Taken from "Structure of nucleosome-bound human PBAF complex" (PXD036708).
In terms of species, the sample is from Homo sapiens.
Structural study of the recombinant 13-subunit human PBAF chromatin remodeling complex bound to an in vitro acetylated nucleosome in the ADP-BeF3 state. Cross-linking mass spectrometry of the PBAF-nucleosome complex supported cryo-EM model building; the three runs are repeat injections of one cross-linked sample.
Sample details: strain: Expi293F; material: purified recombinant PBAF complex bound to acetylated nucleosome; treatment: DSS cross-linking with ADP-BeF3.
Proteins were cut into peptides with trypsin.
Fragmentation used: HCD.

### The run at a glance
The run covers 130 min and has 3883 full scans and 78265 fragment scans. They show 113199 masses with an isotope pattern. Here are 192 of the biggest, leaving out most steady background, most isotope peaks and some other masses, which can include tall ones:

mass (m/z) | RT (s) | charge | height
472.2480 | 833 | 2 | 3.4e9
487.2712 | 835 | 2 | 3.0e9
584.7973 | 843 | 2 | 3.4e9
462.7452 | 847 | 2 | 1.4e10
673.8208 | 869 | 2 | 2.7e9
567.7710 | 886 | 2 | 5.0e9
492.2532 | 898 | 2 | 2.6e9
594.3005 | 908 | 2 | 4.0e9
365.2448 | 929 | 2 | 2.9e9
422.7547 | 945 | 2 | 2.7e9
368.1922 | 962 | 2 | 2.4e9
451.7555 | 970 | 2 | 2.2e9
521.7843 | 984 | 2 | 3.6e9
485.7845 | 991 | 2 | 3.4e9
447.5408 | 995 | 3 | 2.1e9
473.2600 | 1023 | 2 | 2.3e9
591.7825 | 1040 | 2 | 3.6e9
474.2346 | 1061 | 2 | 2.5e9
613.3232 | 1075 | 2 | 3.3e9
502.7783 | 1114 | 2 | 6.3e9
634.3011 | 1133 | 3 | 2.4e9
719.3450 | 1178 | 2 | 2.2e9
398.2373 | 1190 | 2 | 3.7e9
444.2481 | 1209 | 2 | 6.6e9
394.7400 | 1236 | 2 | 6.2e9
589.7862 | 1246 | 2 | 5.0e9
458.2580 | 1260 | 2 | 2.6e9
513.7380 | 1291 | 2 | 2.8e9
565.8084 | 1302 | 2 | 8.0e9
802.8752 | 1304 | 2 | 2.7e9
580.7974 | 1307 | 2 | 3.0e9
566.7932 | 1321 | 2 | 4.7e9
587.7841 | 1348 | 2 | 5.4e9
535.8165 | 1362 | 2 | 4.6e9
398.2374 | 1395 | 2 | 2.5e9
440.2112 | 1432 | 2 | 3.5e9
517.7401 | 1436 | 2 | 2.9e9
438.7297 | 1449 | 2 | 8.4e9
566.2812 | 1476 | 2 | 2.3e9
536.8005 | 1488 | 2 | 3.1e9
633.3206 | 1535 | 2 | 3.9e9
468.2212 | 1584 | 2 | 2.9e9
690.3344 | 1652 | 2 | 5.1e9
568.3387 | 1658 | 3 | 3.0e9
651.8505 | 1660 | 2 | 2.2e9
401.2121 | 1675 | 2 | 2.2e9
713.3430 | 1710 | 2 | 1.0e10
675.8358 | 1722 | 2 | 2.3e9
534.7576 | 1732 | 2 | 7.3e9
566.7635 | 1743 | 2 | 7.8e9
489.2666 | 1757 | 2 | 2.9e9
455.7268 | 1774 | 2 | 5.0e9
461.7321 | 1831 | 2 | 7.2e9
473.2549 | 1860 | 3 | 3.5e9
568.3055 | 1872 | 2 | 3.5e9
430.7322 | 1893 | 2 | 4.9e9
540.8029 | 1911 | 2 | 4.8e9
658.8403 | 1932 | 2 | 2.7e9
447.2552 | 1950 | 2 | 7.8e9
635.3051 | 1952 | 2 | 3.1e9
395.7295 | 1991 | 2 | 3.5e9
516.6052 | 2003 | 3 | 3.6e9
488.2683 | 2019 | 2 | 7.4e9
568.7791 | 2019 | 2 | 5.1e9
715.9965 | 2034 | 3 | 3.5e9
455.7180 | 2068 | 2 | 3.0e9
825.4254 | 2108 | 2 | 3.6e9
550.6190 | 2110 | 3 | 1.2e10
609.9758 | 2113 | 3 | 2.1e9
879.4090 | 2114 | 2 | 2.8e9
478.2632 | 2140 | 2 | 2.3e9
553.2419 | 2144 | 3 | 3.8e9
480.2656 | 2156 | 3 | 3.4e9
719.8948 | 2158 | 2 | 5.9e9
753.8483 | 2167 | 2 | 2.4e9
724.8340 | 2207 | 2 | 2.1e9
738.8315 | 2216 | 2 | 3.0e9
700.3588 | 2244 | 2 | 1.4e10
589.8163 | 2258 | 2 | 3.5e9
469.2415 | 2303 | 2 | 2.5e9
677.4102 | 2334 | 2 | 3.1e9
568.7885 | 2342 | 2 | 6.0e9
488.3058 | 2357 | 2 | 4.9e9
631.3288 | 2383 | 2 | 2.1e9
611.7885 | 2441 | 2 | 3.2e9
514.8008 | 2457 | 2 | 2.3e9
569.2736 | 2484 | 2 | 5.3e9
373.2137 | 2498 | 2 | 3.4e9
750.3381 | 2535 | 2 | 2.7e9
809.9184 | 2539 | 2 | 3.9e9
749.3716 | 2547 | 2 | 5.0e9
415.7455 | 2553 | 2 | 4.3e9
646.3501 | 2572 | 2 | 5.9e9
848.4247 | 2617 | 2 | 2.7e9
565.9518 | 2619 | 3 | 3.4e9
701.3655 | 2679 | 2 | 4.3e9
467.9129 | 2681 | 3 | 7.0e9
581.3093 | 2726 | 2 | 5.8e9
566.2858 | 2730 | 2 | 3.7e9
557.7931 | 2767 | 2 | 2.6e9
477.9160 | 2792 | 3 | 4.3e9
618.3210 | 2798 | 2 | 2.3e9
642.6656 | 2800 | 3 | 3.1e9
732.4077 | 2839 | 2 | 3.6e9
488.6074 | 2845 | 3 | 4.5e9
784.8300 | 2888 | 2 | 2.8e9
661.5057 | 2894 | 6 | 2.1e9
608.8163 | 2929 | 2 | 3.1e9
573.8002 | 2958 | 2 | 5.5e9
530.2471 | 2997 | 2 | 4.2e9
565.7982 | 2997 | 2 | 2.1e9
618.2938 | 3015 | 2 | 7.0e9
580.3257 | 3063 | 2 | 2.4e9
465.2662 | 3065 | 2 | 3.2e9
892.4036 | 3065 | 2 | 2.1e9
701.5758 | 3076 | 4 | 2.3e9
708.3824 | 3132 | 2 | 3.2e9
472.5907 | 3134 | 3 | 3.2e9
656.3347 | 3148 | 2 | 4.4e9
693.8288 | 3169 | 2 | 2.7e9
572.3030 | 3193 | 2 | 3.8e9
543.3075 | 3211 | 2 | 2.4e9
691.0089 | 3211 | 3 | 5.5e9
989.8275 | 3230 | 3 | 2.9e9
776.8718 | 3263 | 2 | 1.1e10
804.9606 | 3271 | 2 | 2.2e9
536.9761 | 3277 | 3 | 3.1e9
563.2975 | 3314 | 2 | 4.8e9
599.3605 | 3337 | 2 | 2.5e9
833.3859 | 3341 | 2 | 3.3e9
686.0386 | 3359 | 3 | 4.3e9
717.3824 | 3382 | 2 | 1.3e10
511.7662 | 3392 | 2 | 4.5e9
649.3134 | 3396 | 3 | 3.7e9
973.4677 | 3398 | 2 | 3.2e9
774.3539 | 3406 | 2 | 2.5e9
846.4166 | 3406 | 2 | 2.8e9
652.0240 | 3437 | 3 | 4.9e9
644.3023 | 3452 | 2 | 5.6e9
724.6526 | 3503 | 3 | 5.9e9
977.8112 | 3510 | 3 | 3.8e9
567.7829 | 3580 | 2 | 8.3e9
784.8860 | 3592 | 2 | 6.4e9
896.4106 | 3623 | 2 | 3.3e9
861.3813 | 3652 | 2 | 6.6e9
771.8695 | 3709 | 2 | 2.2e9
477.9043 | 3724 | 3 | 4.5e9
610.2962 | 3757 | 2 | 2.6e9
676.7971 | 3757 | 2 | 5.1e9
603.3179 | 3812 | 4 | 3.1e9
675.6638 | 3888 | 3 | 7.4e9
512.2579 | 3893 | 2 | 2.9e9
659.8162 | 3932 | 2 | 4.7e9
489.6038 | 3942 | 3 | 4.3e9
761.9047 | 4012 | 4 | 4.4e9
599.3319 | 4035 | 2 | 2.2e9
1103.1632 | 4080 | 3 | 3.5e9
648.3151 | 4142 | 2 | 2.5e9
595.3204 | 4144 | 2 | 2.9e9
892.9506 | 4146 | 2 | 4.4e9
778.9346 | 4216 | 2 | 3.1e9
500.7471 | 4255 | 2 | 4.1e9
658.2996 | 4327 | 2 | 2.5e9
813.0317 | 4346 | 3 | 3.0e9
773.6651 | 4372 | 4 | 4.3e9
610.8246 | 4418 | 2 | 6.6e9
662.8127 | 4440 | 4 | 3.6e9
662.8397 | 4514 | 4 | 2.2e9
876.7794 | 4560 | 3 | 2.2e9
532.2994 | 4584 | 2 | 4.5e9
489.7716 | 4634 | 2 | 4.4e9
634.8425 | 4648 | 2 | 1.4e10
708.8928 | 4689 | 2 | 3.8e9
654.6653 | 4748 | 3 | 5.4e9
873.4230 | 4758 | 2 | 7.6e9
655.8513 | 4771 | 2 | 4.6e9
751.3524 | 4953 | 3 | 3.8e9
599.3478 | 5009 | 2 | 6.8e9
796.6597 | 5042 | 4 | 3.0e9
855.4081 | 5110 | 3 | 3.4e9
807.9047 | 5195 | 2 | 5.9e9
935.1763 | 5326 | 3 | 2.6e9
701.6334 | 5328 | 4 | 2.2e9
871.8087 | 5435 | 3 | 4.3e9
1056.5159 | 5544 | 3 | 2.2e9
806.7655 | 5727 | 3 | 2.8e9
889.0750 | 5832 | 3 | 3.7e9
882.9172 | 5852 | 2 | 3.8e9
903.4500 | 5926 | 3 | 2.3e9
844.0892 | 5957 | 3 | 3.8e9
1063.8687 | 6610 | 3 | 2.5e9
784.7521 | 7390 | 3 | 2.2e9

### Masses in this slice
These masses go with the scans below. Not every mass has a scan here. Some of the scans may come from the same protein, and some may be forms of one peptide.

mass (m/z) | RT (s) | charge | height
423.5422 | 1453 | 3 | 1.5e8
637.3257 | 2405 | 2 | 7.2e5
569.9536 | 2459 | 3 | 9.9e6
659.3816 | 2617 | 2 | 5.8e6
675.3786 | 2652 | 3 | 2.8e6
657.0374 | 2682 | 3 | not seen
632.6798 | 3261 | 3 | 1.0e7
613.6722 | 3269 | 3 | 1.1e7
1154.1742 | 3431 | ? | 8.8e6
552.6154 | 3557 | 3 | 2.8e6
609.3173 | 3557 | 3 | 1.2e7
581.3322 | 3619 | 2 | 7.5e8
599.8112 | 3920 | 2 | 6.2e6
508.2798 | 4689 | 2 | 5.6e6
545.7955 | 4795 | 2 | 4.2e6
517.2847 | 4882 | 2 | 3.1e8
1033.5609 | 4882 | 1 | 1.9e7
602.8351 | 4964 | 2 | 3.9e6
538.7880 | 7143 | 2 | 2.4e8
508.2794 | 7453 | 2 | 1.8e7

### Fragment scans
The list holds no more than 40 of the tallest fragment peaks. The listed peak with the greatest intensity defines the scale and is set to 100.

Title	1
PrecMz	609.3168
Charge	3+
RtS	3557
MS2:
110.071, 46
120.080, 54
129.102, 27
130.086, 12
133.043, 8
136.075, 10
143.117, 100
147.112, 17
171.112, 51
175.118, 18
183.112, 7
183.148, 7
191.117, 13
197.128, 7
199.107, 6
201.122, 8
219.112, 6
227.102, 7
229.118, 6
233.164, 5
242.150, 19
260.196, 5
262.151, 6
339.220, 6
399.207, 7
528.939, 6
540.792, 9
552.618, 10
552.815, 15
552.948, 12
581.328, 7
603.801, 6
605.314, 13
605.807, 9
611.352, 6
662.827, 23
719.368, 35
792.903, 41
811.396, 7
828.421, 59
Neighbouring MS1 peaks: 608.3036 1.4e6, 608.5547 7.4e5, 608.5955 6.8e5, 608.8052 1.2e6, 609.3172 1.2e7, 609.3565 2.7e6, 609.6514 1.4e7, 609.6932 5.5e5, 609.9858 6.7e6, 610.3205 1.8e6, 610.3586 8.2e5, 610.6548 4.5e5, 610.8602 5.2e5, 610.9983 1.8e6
Matches:
1. GLAFLDELRQFHHSR - 0.99
Interpreted peaks: imm H = 110.071, imm F = 120.080, a2 = 143.117, b2 = 171.112, y1 = 175.118, AF-CO internal = 191.117, LD-CO internal = 201.122, AF internal = 219.112, LD internal = 229.118, b3 = 242.150, y2 = 262.151, y3 = 399.207, y12+++ = 528.939, y8++ = 540.792, y13+++ = 552.618, y13+++ M+1 = 552.948, y9++ = 605.314, y10++ = 662.827, y11++ = 719.368, y12++ = 792.903, y6 = 811.396, y13++ = 828.421

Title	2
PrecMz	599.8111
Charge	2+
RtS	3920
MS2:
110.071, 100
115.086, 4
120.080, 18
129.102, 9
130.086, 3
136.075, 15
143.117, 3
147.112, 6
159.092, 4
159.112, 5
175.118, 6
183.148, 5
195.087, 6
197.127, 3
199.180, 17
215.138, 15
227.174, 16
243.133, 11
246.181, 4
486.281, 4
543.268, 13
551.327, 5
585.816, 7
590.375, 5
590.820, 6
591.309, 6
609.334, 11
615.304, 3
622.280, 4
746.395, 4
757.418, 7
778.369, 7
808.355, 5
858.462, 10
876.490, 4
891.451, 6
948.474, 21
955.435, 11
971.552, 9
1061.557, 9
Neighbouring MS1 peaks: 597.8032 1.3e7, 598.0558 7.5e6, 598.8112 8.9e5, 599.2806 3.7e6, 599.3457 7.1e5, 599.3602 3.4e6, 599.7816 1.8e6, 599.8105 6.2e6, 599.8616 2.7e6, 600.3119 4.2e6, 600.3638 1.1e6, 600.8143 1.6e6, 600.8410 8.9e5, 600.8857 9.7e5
Matches:
1. ELD[Dehydrated]LHGLYTR - 0.35
Interpreted peaks: imm H = 110.071, imm Y = 136.075, y1 = 175.118, HG internal = 195.087, a2 = 215.138, b2 = 243.133, p-H2O++ = 590.820, p-NH3++ = 591.309, y5 = 609.334, y6 = 746.395

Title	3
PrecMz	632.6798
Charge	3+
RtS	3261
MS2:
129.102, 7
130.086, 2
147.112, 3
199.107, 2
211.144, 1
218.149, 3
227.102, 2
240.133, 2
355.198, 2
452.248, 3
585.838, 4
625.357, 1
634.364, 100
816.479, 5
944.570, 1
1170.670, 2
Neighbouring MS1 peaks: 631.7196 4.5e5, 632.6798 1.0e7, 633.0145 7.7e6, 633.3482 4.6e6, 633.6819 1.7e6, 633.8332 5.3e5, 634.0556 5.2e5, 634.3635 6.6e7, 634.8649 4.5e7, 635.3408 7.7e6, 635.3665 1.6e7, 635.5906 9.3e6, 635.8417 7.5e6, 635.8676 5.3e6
Matches: no confident match

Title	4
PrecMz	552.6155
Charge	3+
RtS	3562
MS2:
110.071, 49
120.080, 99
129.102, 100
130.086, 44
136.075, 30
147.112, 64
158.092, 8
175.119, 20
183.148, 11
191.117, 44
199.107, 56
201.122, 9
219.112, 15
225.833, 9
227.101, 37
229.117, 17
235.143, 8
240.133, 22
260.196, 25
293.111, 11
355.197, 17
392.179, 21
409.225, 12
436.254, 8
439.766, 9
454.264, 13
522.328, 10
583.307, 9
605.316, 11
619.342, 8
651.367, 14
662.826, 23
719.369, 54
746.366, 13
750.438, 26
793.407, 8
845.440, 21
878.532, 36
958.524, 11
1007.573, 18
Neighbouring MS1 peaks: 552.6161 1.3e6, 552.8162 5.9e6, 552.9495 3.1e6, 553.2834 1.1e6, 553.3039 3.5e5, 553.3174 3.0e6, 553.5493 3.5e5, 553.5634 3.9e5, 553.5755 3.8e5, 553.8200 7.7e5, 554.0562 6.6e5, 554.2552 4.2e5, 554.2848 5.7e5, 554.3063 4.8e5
Compared with scan 1, the neutral mass is about 170.10 Da lighter. The two peak together, so the shorter may have broken off the longer in the ion source. Recurring here: that scan's y1, y9++, y10++ and y11++.
Matches:
1. AFLDELRQFHHSR - 0.90
Interpreted peaks: imm H = 110.071, imm F = 120.080, y1-NH3 = 158.092, y1 = 175.119, a2 = 191.117, b2 = 219.112, y9++ = 605.316, y10++ = 662.826, y11++ = 719.369

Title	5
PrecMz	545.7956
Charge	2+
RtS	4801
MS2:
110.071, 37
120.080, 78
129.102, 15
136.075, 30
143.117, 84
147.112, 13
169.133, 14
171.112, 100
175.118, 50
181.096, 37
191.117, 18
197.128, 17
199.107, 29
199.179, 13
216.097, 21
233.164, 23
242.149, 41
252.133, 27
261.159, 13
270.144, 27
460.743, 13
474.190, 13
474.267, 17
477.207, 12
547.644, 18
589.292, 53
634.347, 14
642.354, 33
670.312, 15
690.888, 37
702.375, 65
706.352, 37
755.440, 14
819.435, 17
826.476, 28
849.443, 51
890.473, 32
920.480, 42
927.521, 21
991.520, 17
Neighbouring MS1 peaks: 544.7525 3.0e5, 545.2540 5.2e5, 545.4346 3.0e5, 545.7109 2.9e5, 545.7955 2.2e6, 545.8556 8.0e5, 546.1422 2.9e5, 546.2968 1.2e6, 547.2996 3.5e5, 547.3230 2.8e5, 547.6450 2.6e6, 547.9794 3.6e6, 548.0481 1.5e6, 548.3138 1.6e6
Relative to scan 1, the neutral mass is about 735.35 Da lighter. The peaks in common include that scan's b2, b3 and y1. Moved by the same mass, divided by the ion's charge: scan 1's y13++ to 460.743 (y7++ here).
Matches:
1. GLAFLDE[Carbamidomethyl]LR - 0.70
Interpreted peaks: imm F = 120.080, a2 = 143.117, b2 = 171.112, y1 = 175.118, FL-CO internal = 233.164, b3 = 242.149, FL internal = 261.159, y7++ = 460.743, y3 = 474.267, y4 = 589.292, y5 = 702.375, y6 = 849.443, y7 = 920.480

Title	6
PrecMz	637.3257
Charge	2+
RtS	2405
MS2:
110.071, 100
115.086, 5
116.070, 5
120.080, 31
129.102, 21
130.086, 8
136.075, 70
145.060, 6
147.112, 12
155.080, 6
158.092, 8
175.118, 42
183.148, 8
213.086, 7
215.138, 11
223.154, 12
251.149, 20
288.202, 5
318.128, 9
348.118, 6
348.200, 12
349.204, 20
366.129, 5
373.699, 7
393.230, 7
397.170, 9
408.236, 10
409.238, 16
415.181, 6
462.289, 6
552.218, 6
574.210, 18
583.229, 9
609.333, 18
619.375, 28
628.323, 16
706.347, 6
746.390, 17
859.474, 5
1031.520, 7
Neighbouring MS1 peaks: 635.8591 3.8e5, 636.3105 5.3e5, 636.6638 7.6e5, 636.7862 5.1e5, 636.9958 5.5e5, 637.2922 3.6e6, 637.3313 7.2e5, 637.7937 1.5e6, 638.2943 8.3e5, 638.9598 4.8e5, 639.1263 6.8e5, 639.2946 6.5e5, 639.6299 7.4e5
Matches:
1. ELD[Carbamidomethyl]LHGLYTR - 0.70
2. [Carbamidomethyl]-ELDLHGLYTR - 0.15
Too few site-determining ions to place the modification firmly.
Interpreted peaks under the best match: imm H = 110.071, imm Y = 136.075, y1-NH3 = 158.092, y1 = 175.118, a2 = 215.138, LH-CO internal = 223.154, LH internal = 251.149, y6++ = 373.699, b3-H2O = 397.170, b3 = 415.181, y5 = 609.333, p-H2O++ = 628.323, y6 = 746.390, y7 = 859.474, y8 = 1031.520

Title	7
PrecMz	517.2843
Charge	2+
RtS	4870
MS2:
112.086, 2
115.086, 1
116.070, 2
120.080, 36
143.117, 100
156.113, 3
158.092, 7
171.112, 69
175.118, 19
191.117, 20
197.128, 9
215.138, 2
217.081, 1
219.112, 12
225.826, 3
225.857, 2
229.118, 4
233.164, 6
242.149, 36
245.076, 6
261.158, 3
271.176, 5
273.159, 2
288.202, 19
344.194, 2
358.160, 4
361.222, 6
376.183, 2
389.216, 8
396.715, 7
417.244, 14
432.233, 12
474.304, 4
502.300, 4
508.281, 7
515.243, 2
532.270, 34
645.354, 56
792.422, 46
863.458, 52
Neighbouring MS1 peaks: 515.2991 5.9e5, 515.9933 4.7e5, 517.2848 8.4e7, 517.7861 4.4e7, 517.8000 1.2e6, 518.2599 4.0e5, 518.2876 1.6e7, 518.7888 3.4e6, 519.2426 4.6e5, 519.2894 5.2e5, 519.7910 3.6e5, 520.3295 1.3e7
Against scan 1, the neutral mass is about 792.37 Da lighter. The peaks in common include scan 1's b2, b3 and y1. Shifted by that mass, divided by the ion's charge: scan 1's y12++ to 396.715 (y6++ here), y13++ to 432.233 (y7++ here).
Matches:
1. GLAFLDELR - 0.99
Interpreted peaks: imm R-NH3 = 112.086, imm F = 120.080, a2 = 143.117, y1-NH3 = 158.092, b2 = 171.112, y1 = 175.118, AF-CO internal = 191.117, DE-CO internal = 217.081, AF internal = 219.112, LD internal = 229.118, FL-CO internal = 233.164, b3 = 242.149, DE internal = 245.076, FL internal = 261.158, y2-NH3 = 271.176, y2 = 288.202, LDE internal = 358.160, a4 = 361.222, FLD internal = 376.183, b4 = 389.216, y6++ = 396.715, y3 = 417.244, y7++ = 432.233, a5 = 474.304, b5 = 502.300, p-H2O++ = 508.281, y4-NH3 = 515.243, y4 = 532.270, y5 = 645.354, y6 = 792.422, y7 = 863.458

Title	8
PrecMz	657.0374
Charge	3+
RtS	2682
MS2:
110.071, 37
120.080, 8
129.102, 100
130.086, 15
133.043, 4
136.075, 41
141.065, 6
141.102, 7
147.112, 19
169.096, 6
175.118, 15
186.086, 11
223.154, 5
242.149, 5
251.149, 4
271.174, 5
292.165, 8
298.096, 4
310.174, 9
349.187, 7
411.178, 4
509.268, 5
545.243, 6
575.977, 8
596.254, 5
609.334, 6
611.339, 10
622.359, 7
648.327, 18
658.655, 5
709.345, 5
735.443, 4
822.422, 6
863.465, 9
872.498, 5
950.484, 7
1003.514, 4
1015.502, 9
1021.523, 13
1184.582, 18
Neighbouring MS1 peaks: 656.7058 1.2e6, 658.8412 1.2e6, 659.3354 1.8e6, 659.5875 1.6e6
Matches:
1. KIPAVGGKELDLHGLYTR at M+2 - 0.60
Interpreted peaks: imm H = 110.071, imm Y = 136.075, y1 = 175.118, y16+++ = 575.977, y5 = 609.334, y16++ = 863.465

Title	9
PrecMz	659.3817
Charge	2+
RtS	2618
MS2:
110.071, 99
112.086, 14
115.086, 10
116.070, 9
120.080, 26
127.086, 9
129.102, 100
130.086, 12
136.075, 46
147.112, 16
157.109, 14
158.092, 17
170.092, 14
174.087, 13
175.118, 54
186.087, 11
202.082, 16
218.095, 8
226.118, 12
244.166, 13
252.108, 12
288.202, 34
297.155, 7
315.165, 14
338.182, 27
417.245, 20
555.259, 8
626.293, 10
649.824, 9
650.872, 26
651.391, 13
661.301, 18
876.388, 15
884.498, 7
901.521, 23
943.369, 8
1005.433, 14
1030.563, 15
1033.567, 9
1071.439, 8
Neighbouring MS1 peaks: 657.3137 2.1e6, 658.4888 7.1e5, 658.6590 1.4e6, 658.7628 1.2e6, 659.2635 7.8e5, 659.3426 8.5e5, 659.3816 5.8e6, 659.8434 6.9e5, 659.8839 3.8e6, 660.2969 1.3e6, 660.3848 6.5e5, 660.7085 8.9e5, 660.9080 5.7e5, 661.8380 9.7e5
Against scan 7, this peptide measures about 284.19 Da heavier. The peaks in common include scan 7's y1, y2 and y3.
Matches:
1. RKGLAFLDELR - 0.90
Interpreted peaks: imm R-NH3 = 112.086, imm F = 120.080, y1-H2O = 157.109, y1-NH3 = 158.092, y1 = 175.118, y2 = 288.202, y3 = 417.245, p-NH3++ = 650.872, b8-NH3 = 884.498, b8 = 901.521, b9 = 1030.563, y9 = 1033.567
Likely co-fragmented peptide: NSLESYAFNM[Oxidation]K (2+, m/z 660.30): y1 = 147.112, b2 = 202.082, b3 = 315.165, y4 = 555.259, y5 = 626.293, y7 = 876.388, y8 = 1005.433

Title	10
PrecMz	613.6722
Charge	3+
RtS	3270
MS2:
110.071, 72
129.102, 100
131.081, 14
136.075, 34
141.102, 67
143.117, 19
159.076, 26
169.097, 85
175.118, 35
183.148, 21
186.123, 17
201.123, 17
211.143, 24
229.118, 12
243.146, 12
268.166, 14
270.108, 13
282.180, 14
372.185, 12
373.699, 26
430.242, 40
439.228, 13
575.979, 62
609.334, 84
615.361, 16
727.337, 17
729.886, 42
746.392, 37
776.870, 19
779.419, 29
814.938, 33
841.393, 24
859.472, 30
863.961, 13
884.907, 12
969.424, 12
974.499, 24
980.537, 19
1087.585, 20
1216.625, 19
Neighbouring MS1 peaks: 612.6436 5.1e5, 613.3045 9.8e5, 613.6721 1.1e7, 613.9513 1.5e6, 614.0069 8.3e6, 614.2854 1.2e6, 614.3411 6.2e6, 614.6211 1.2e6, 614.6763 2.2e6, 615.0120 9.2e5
Matches:
1. IPAVGGKELDLHGLYTR - 0.99
Interpreted peaks: imm H = 110.071, imm Y = 136.075, PA-CO internal = 141.102, PA internal = 169.097, y1 = 175.118, a2 = 183.148, GK internal = 186.123, LD-CO internal = 201.123, b2 = 211.143, LD internal = 229.118, GGK internal = 243.146, PAV internal = 268.166, b3 = 282.180, GGKE internal = 372.185, y6++ = 373.699, y7++ = 430.242, y3 = 439.228, y16+++ = 575.979, y5 = 609.334, y13++ = 729.886, y6 = 746.392, y14++ = 779.419, y15++ = 814.938, y7 = 859.472, y8 = 974.499, b10 = 980.537, y9 = 1087.585, y10 = 1216.625

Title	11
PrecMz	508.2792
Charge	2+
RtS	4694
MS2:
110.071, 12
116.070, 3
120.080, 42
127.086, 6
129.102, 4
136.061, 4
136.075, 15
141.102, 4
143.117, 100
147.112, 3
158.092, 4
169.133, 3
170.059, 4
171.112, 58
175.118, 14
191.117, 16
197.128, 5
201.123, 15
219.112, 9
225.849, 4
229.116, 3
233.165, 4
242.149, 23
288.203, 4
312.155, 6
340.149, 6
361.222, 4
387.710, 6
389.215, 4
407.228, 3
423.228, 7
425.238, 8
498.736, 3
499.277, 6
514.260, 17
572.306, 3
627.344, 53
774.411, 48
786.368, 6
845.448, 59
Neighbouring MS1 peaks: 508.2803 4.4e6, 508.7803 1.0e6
Against scan 7, the neutral mass is about 18.01 Da lighter. Shared peaks include scan 7's b2, b3, b4, y1 and y2. Shifted by that mass, divided by the ion's charge: scan 7's y4 to 514.260, y5 to 627.344, y6 to 774.411, y6++ to 387.710, y7 to 845.448.
Matches:
1. GLAFLD[Dehydrated]ELR - 0.60
2. GLAFLDE[Dehydrated]LR - 0.25
Too few site-determining ions to place the modification firmly.
Interpreted peaks under the best match: imm F = 120.080, a2 = 143.117, y1-NH3 = 158.092, b2 = 171.112, y1 = 175.118, AF-CO internal = 191.117, AF internal = 219.112, b3 = 242.149, y2 = 288.203, LD[Dehydrated]E internal = 340.149, a4 = 361.222, y6++ = 387.710, b4 = 389.215, y7++ = 423.228, p-H2O++ = 499.277, y4 = 514.260, y5 = 627.344, y6 = 774.411, y7 = 845.448

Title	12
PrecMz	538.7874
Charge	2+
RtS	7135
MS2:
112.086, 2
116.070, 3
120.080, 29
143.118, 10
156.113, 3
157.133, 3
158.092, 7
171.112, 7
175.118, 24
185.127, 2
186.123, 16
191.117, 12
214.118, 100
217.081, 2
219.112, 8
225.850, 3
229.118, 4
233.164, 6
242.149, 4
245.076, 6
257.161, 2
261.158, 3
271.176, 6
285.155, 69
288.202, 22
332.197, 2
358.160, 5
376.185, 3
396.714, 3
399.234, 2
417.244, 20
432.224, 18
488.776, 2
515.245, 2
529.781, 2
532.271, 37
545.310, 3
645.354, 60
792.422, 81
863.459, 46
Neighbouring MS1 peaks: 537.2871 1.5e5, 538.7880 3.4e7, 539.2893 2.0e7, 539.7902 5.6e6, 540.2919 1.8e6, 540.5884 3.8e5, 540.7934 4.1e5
Against scan 7, the neutral mass is about 43.01 Da heavier. Recurring here: that scan's y1, y2, y3, y4, y5, y6, y6++ and y7. Shifted by that mass: scan 7's b2 to 214.118, b3 to 285.155, b4 to 432.224, b5 to 545.310.
Matches:
1. [Carbamyl]-GLAFLDELR - 0.90
Interpreted peaks: imm R-NH3 = 112.086, imm F = 120.080, LA-CO internal = 157.133, y1-NH3 = 158.092, y1 = 175.118, LA internal = 185.127, a2 = 186.123, AF-CO internal = 191.117, b2 = 214.118, DE-CO internal = 217.081, AF internal = 219.112, LD internal = 229.118, FL-CO internal = 233.164, DE internal = 245.076, a3 = 257.161, FL internal = 261.158, y2-NH3 = 271.176, b3 = 285.155, y2 = 288.202, LAF internal = 332.197, LDE internal = 358.160, FLD internal = 376.185, y6++ = 396.714, y3-H2O = 399.234, y3 = 417.244, b4 = 432.224, y8++ = 488.776, y4-NH3 = 515.245, p-H2O++ = 529.781, y4 = 532.271, b5 = 545.310, y5 = 645.354, y6 = 792.422, y7 = 863.459

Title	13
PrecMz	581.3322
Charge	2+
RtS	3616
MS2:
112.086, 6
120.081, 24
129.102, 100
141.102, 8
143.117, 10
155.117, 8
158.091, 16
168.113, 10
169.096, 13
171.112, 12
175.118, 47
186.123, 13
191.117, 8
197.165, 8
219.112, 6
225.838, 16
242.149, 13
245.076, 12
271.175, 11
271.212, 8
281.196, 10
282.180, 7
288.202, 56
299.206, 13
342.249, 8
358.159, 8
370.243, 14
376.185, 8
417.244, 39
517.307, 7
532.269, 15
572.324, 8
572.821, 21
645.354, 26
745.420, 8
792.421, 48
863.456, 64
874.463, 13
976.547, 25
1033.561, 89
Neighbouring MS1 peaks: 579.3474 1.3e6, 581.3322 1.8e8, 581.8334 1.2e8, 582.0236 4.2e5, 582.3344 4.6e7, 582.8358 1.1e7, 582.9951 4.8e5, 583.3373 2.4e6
Against scan 7, this peptide measures about 128.10 Da heavier. The peaks in common include that scan's y1, y2, y3, y4, y5, y6 and y7. Moved by the same mass: that scan's b2 to 299.206 (b3 here), b3 to 370.243 (b4 here), b4 to 517.307 (b5 here).
Matches:
1. KGLAFLDELR - 0.99
Interpreted peaks: imm R-NH3 = 112.086, imm F = 120.081, GL-CO internal = 143.117, y1-NH3 = 158.091, b2-H2O = 168.113, b2-NH3 = 169.096, GL internal = 171.112, y1 = 175.118, b2 = 186.123, AF-CO internal = 191.117, AF internal = 219.112, GLA internal = 242.149, DE internal = 245.076, y2-NH3 = 271.175, a3 = 271.212, b3-H2O = 281.196, b3-NH3 = 282.180, y2 = 288.202, b3 = 299.206, a4 = 342.249, LDE internal = 358.159, b4 = 370.243, FLD internal = 376.185, y3 = 417.244, b5 = 517.307, y4 = 532.269, p-H2O++ = 572.324, p-NH3++ = 572.821, y5 = 645.354, b7 = 745.420, y6 = 792.421, y7 = 863.456, b8 = 874.463, y8 = 976.547, y9 = 1033.561

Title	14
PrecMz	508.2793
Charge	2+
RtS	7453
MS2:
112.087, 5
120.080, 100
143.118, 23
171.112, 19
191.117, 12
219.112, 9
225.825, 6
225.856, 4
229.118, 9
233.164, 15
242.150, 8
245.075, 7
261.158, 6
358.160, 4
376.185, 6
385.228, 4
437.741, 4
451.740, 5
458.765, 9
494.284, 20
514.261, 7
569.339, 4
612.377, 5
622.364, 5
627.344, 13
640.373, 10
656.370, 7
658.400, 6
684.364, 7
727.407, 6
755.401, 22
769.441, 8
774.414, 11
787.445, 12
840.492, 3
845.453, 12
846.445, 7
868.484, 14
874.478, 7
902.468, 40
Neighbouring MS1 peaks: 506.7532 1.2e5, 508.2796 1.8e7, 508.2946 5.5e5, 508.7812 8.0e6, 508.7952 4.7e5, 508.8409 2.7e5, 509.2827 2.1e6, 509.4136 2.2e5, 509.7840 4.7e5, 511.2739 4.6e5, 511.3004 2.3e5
Relative to scan 7, the neutral mass is about 18.01 Da lighter. Shared peaks include that scan's b2 and b3. Shifted by that mass: that scan's y4 to 514.261, y5 to 627.344, y6 to 774.414, y7 to 845.453.
Matches:
1. GLAFLD[Dehydrated]ELR - 0.60
2. GLAFLDE[Dehydrated]LR - 0.25
Too few site-determining ions to place the modification firmly.
Interpreted peaks under the best match: imm R-NH3 = 112.087, imm F = 120.080, a2 = 143.118, b2 = 171.112, AF-CO internal = 191.117, AF internal = 219.112, FL-CO internal = 233.164, b3 = 242.150, FL internal = 261.158, y4 = 514.261, y5 = 627.344, y6 = 774.414, y7 = 845.453

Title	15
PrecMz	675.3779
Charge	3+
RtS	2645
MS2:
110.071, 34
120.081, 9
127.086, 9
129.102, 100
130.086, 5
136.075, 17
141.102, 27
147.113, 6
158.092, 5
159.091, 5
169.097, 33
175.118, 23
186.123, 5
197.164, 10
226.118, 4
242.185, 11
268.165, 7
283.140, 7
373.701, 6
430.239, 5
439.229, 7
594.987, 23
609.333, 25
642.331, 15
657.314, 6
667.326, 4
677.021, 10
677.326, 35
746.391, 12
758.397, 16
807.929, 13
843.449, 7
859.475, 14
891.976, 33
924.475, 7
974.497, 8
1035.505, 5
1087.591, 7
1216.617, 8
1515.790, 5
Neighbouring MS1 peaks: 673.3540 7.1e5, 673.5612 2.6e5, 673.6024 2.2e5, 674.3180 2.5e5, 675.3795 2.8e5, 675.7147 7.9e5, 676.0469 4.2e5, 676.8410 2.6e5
Compared with scan 10, the neutral mass is about 185.12 Da heavier. The peaks in common include that scan's y5, y6, y6++, y7, y7++, y8, y9 and y10.
Matches:
1. KIPAVGGK[Carbamidomethyl]ELDLHGLYTR - 0.70
Interpreted peaks: imm H = 110.071, imm Y = 136.075, PA-CO internal = 141.102, y1-NH3 = 158.092, PA internal = 169.097, y1 = 175.118, b2 = 242.185, PAV internal = 268.165, y6++ = 373.701, y7++ = 430.239, y3 = 439.229, y16+++ = 594.987, y5 = 609.333, y6 = 746.391, y13++ = 758.397, y14++ = 807.929, y15++ = 843.449, y7 = 859.475, y16++ = 891.976, y8 = 974.497, y9 = 1087.591, y10 = 1216.617, y13 = 1515.790

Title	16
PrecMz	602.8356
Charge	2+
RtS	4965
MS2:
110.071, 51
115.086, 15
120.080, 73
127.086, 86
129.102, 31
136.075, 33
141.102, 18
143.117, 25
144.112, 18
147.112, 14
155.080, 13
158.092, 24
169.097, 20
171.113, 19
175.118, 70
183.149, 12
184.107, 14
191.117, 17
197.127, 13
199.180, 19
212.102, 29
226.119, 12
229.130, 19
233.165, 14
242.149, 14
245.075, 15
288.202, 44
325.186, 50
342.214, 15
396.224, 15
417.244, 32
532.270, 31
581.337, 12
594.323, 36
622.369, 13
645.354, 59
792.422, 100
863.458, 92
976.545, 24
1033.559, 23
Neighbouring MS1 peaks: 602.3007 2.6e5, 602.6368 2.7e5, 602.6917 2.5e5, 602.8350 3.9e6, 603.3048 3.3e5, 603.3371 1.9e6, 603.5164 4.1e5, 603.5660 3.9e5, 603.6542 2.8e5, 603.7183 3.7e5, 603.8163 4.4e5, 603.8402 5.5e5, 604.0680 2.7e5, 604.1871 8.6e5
Relative to scan 13, this peptide measures about 43.01 Da heavier. Recurring here: that scan's y2, y3, y4, y5, y6, y7, y8 and y9. Shifted by that mass: scan 13's b2 to 229.130, b3 to 342.214.
Matches:
1. [Carbamyl]-KGLAFLDELR - 0.85
Interpreted peaks: imm F = 120.080, GL-CO internal = 143.117, a1 = 144.112, y1-NH3 = 158.092, GL internal = 171.113, y1 = 175.118, b2-NH3 = 212.102, b2 = 229.130, GLA internal = 242.149, DE internal = 245.075, y2 = 288.202, b3-NH3 = 325.186, b3 = 342.214, b4-NH3 = 396.224, y3 = 417.244, y4 = 532.270, p-NH3++ = 594.323, y5 = 645.354, y6 = 792.422, y7 = 863.458, y8 = 976.545, y9 = 1033.559

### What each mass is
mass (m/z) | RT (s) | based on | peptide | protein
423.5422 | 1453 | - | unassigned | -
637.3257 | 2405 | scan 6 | ELD[Carbamidomethyl]LHGLYTR (site uncertain) | ARID2
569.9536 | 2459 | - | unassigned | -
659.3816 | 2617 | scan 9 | RKGLAFLDELR | ARID2
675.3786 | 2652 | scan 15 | KIPAVGGK[Carbamidomethyl]ELDLHGLYTR (uncertain) | ARID2, if the peptide is right
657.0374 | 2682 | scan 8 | KIPAVGGKELDLHGLYTR at M+2 (uncertain) | ARID2, if the peptide is right
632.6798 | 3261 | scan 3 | unassigned | -
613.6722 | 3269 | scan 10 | IPAVGGKELDLHGLYTR | ARID2
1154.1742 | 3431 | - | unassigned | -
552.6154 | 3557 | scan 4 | AFLDELRQFHHSR | ARID2
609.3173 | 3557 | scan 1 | GLAFLDELRQFHHSR | ARID2
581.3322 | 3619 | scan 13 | KGLAFLDELR | ARID2
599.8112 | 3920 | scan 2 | ELD[Dehydrated]LHGLYTR (only a guess) | ARID2, if the peptide is right
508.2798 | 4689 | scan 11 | GLAFLD[Dehydrated]ELR (site uncertain) | ARID2
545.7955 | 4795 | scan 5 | GLAFLDE[Carbamidomethyl]LR (uncertain) | ARID2, if the peptide is right
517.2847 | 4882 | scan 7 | GLAFLDELR | ARID2
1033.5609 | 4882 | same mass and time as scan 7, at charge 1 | GLAFLDELR | ARID2
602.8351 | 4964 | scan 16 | [Carbamyl]-KGLAFLDELR | ARID2
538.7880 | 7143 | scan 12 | [Carbamyl]-GLAFLDELR | ARID2
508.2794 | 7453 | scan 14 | GLAFLD[Dehydrated]ELR (site uncertain) | ARID2

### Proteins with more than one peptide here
- Scans 1, 4, 6, 7, 9, 10, 11, 12, 13, 14 and 16: 7 peptides of AT-rich interactive domain-containing protein 2 (ARID2, Q68CP9). These scans cover residues 14-30 and 37-53 of its 1835 residues. Scans 2, 5, 8 and 15 may belong here too.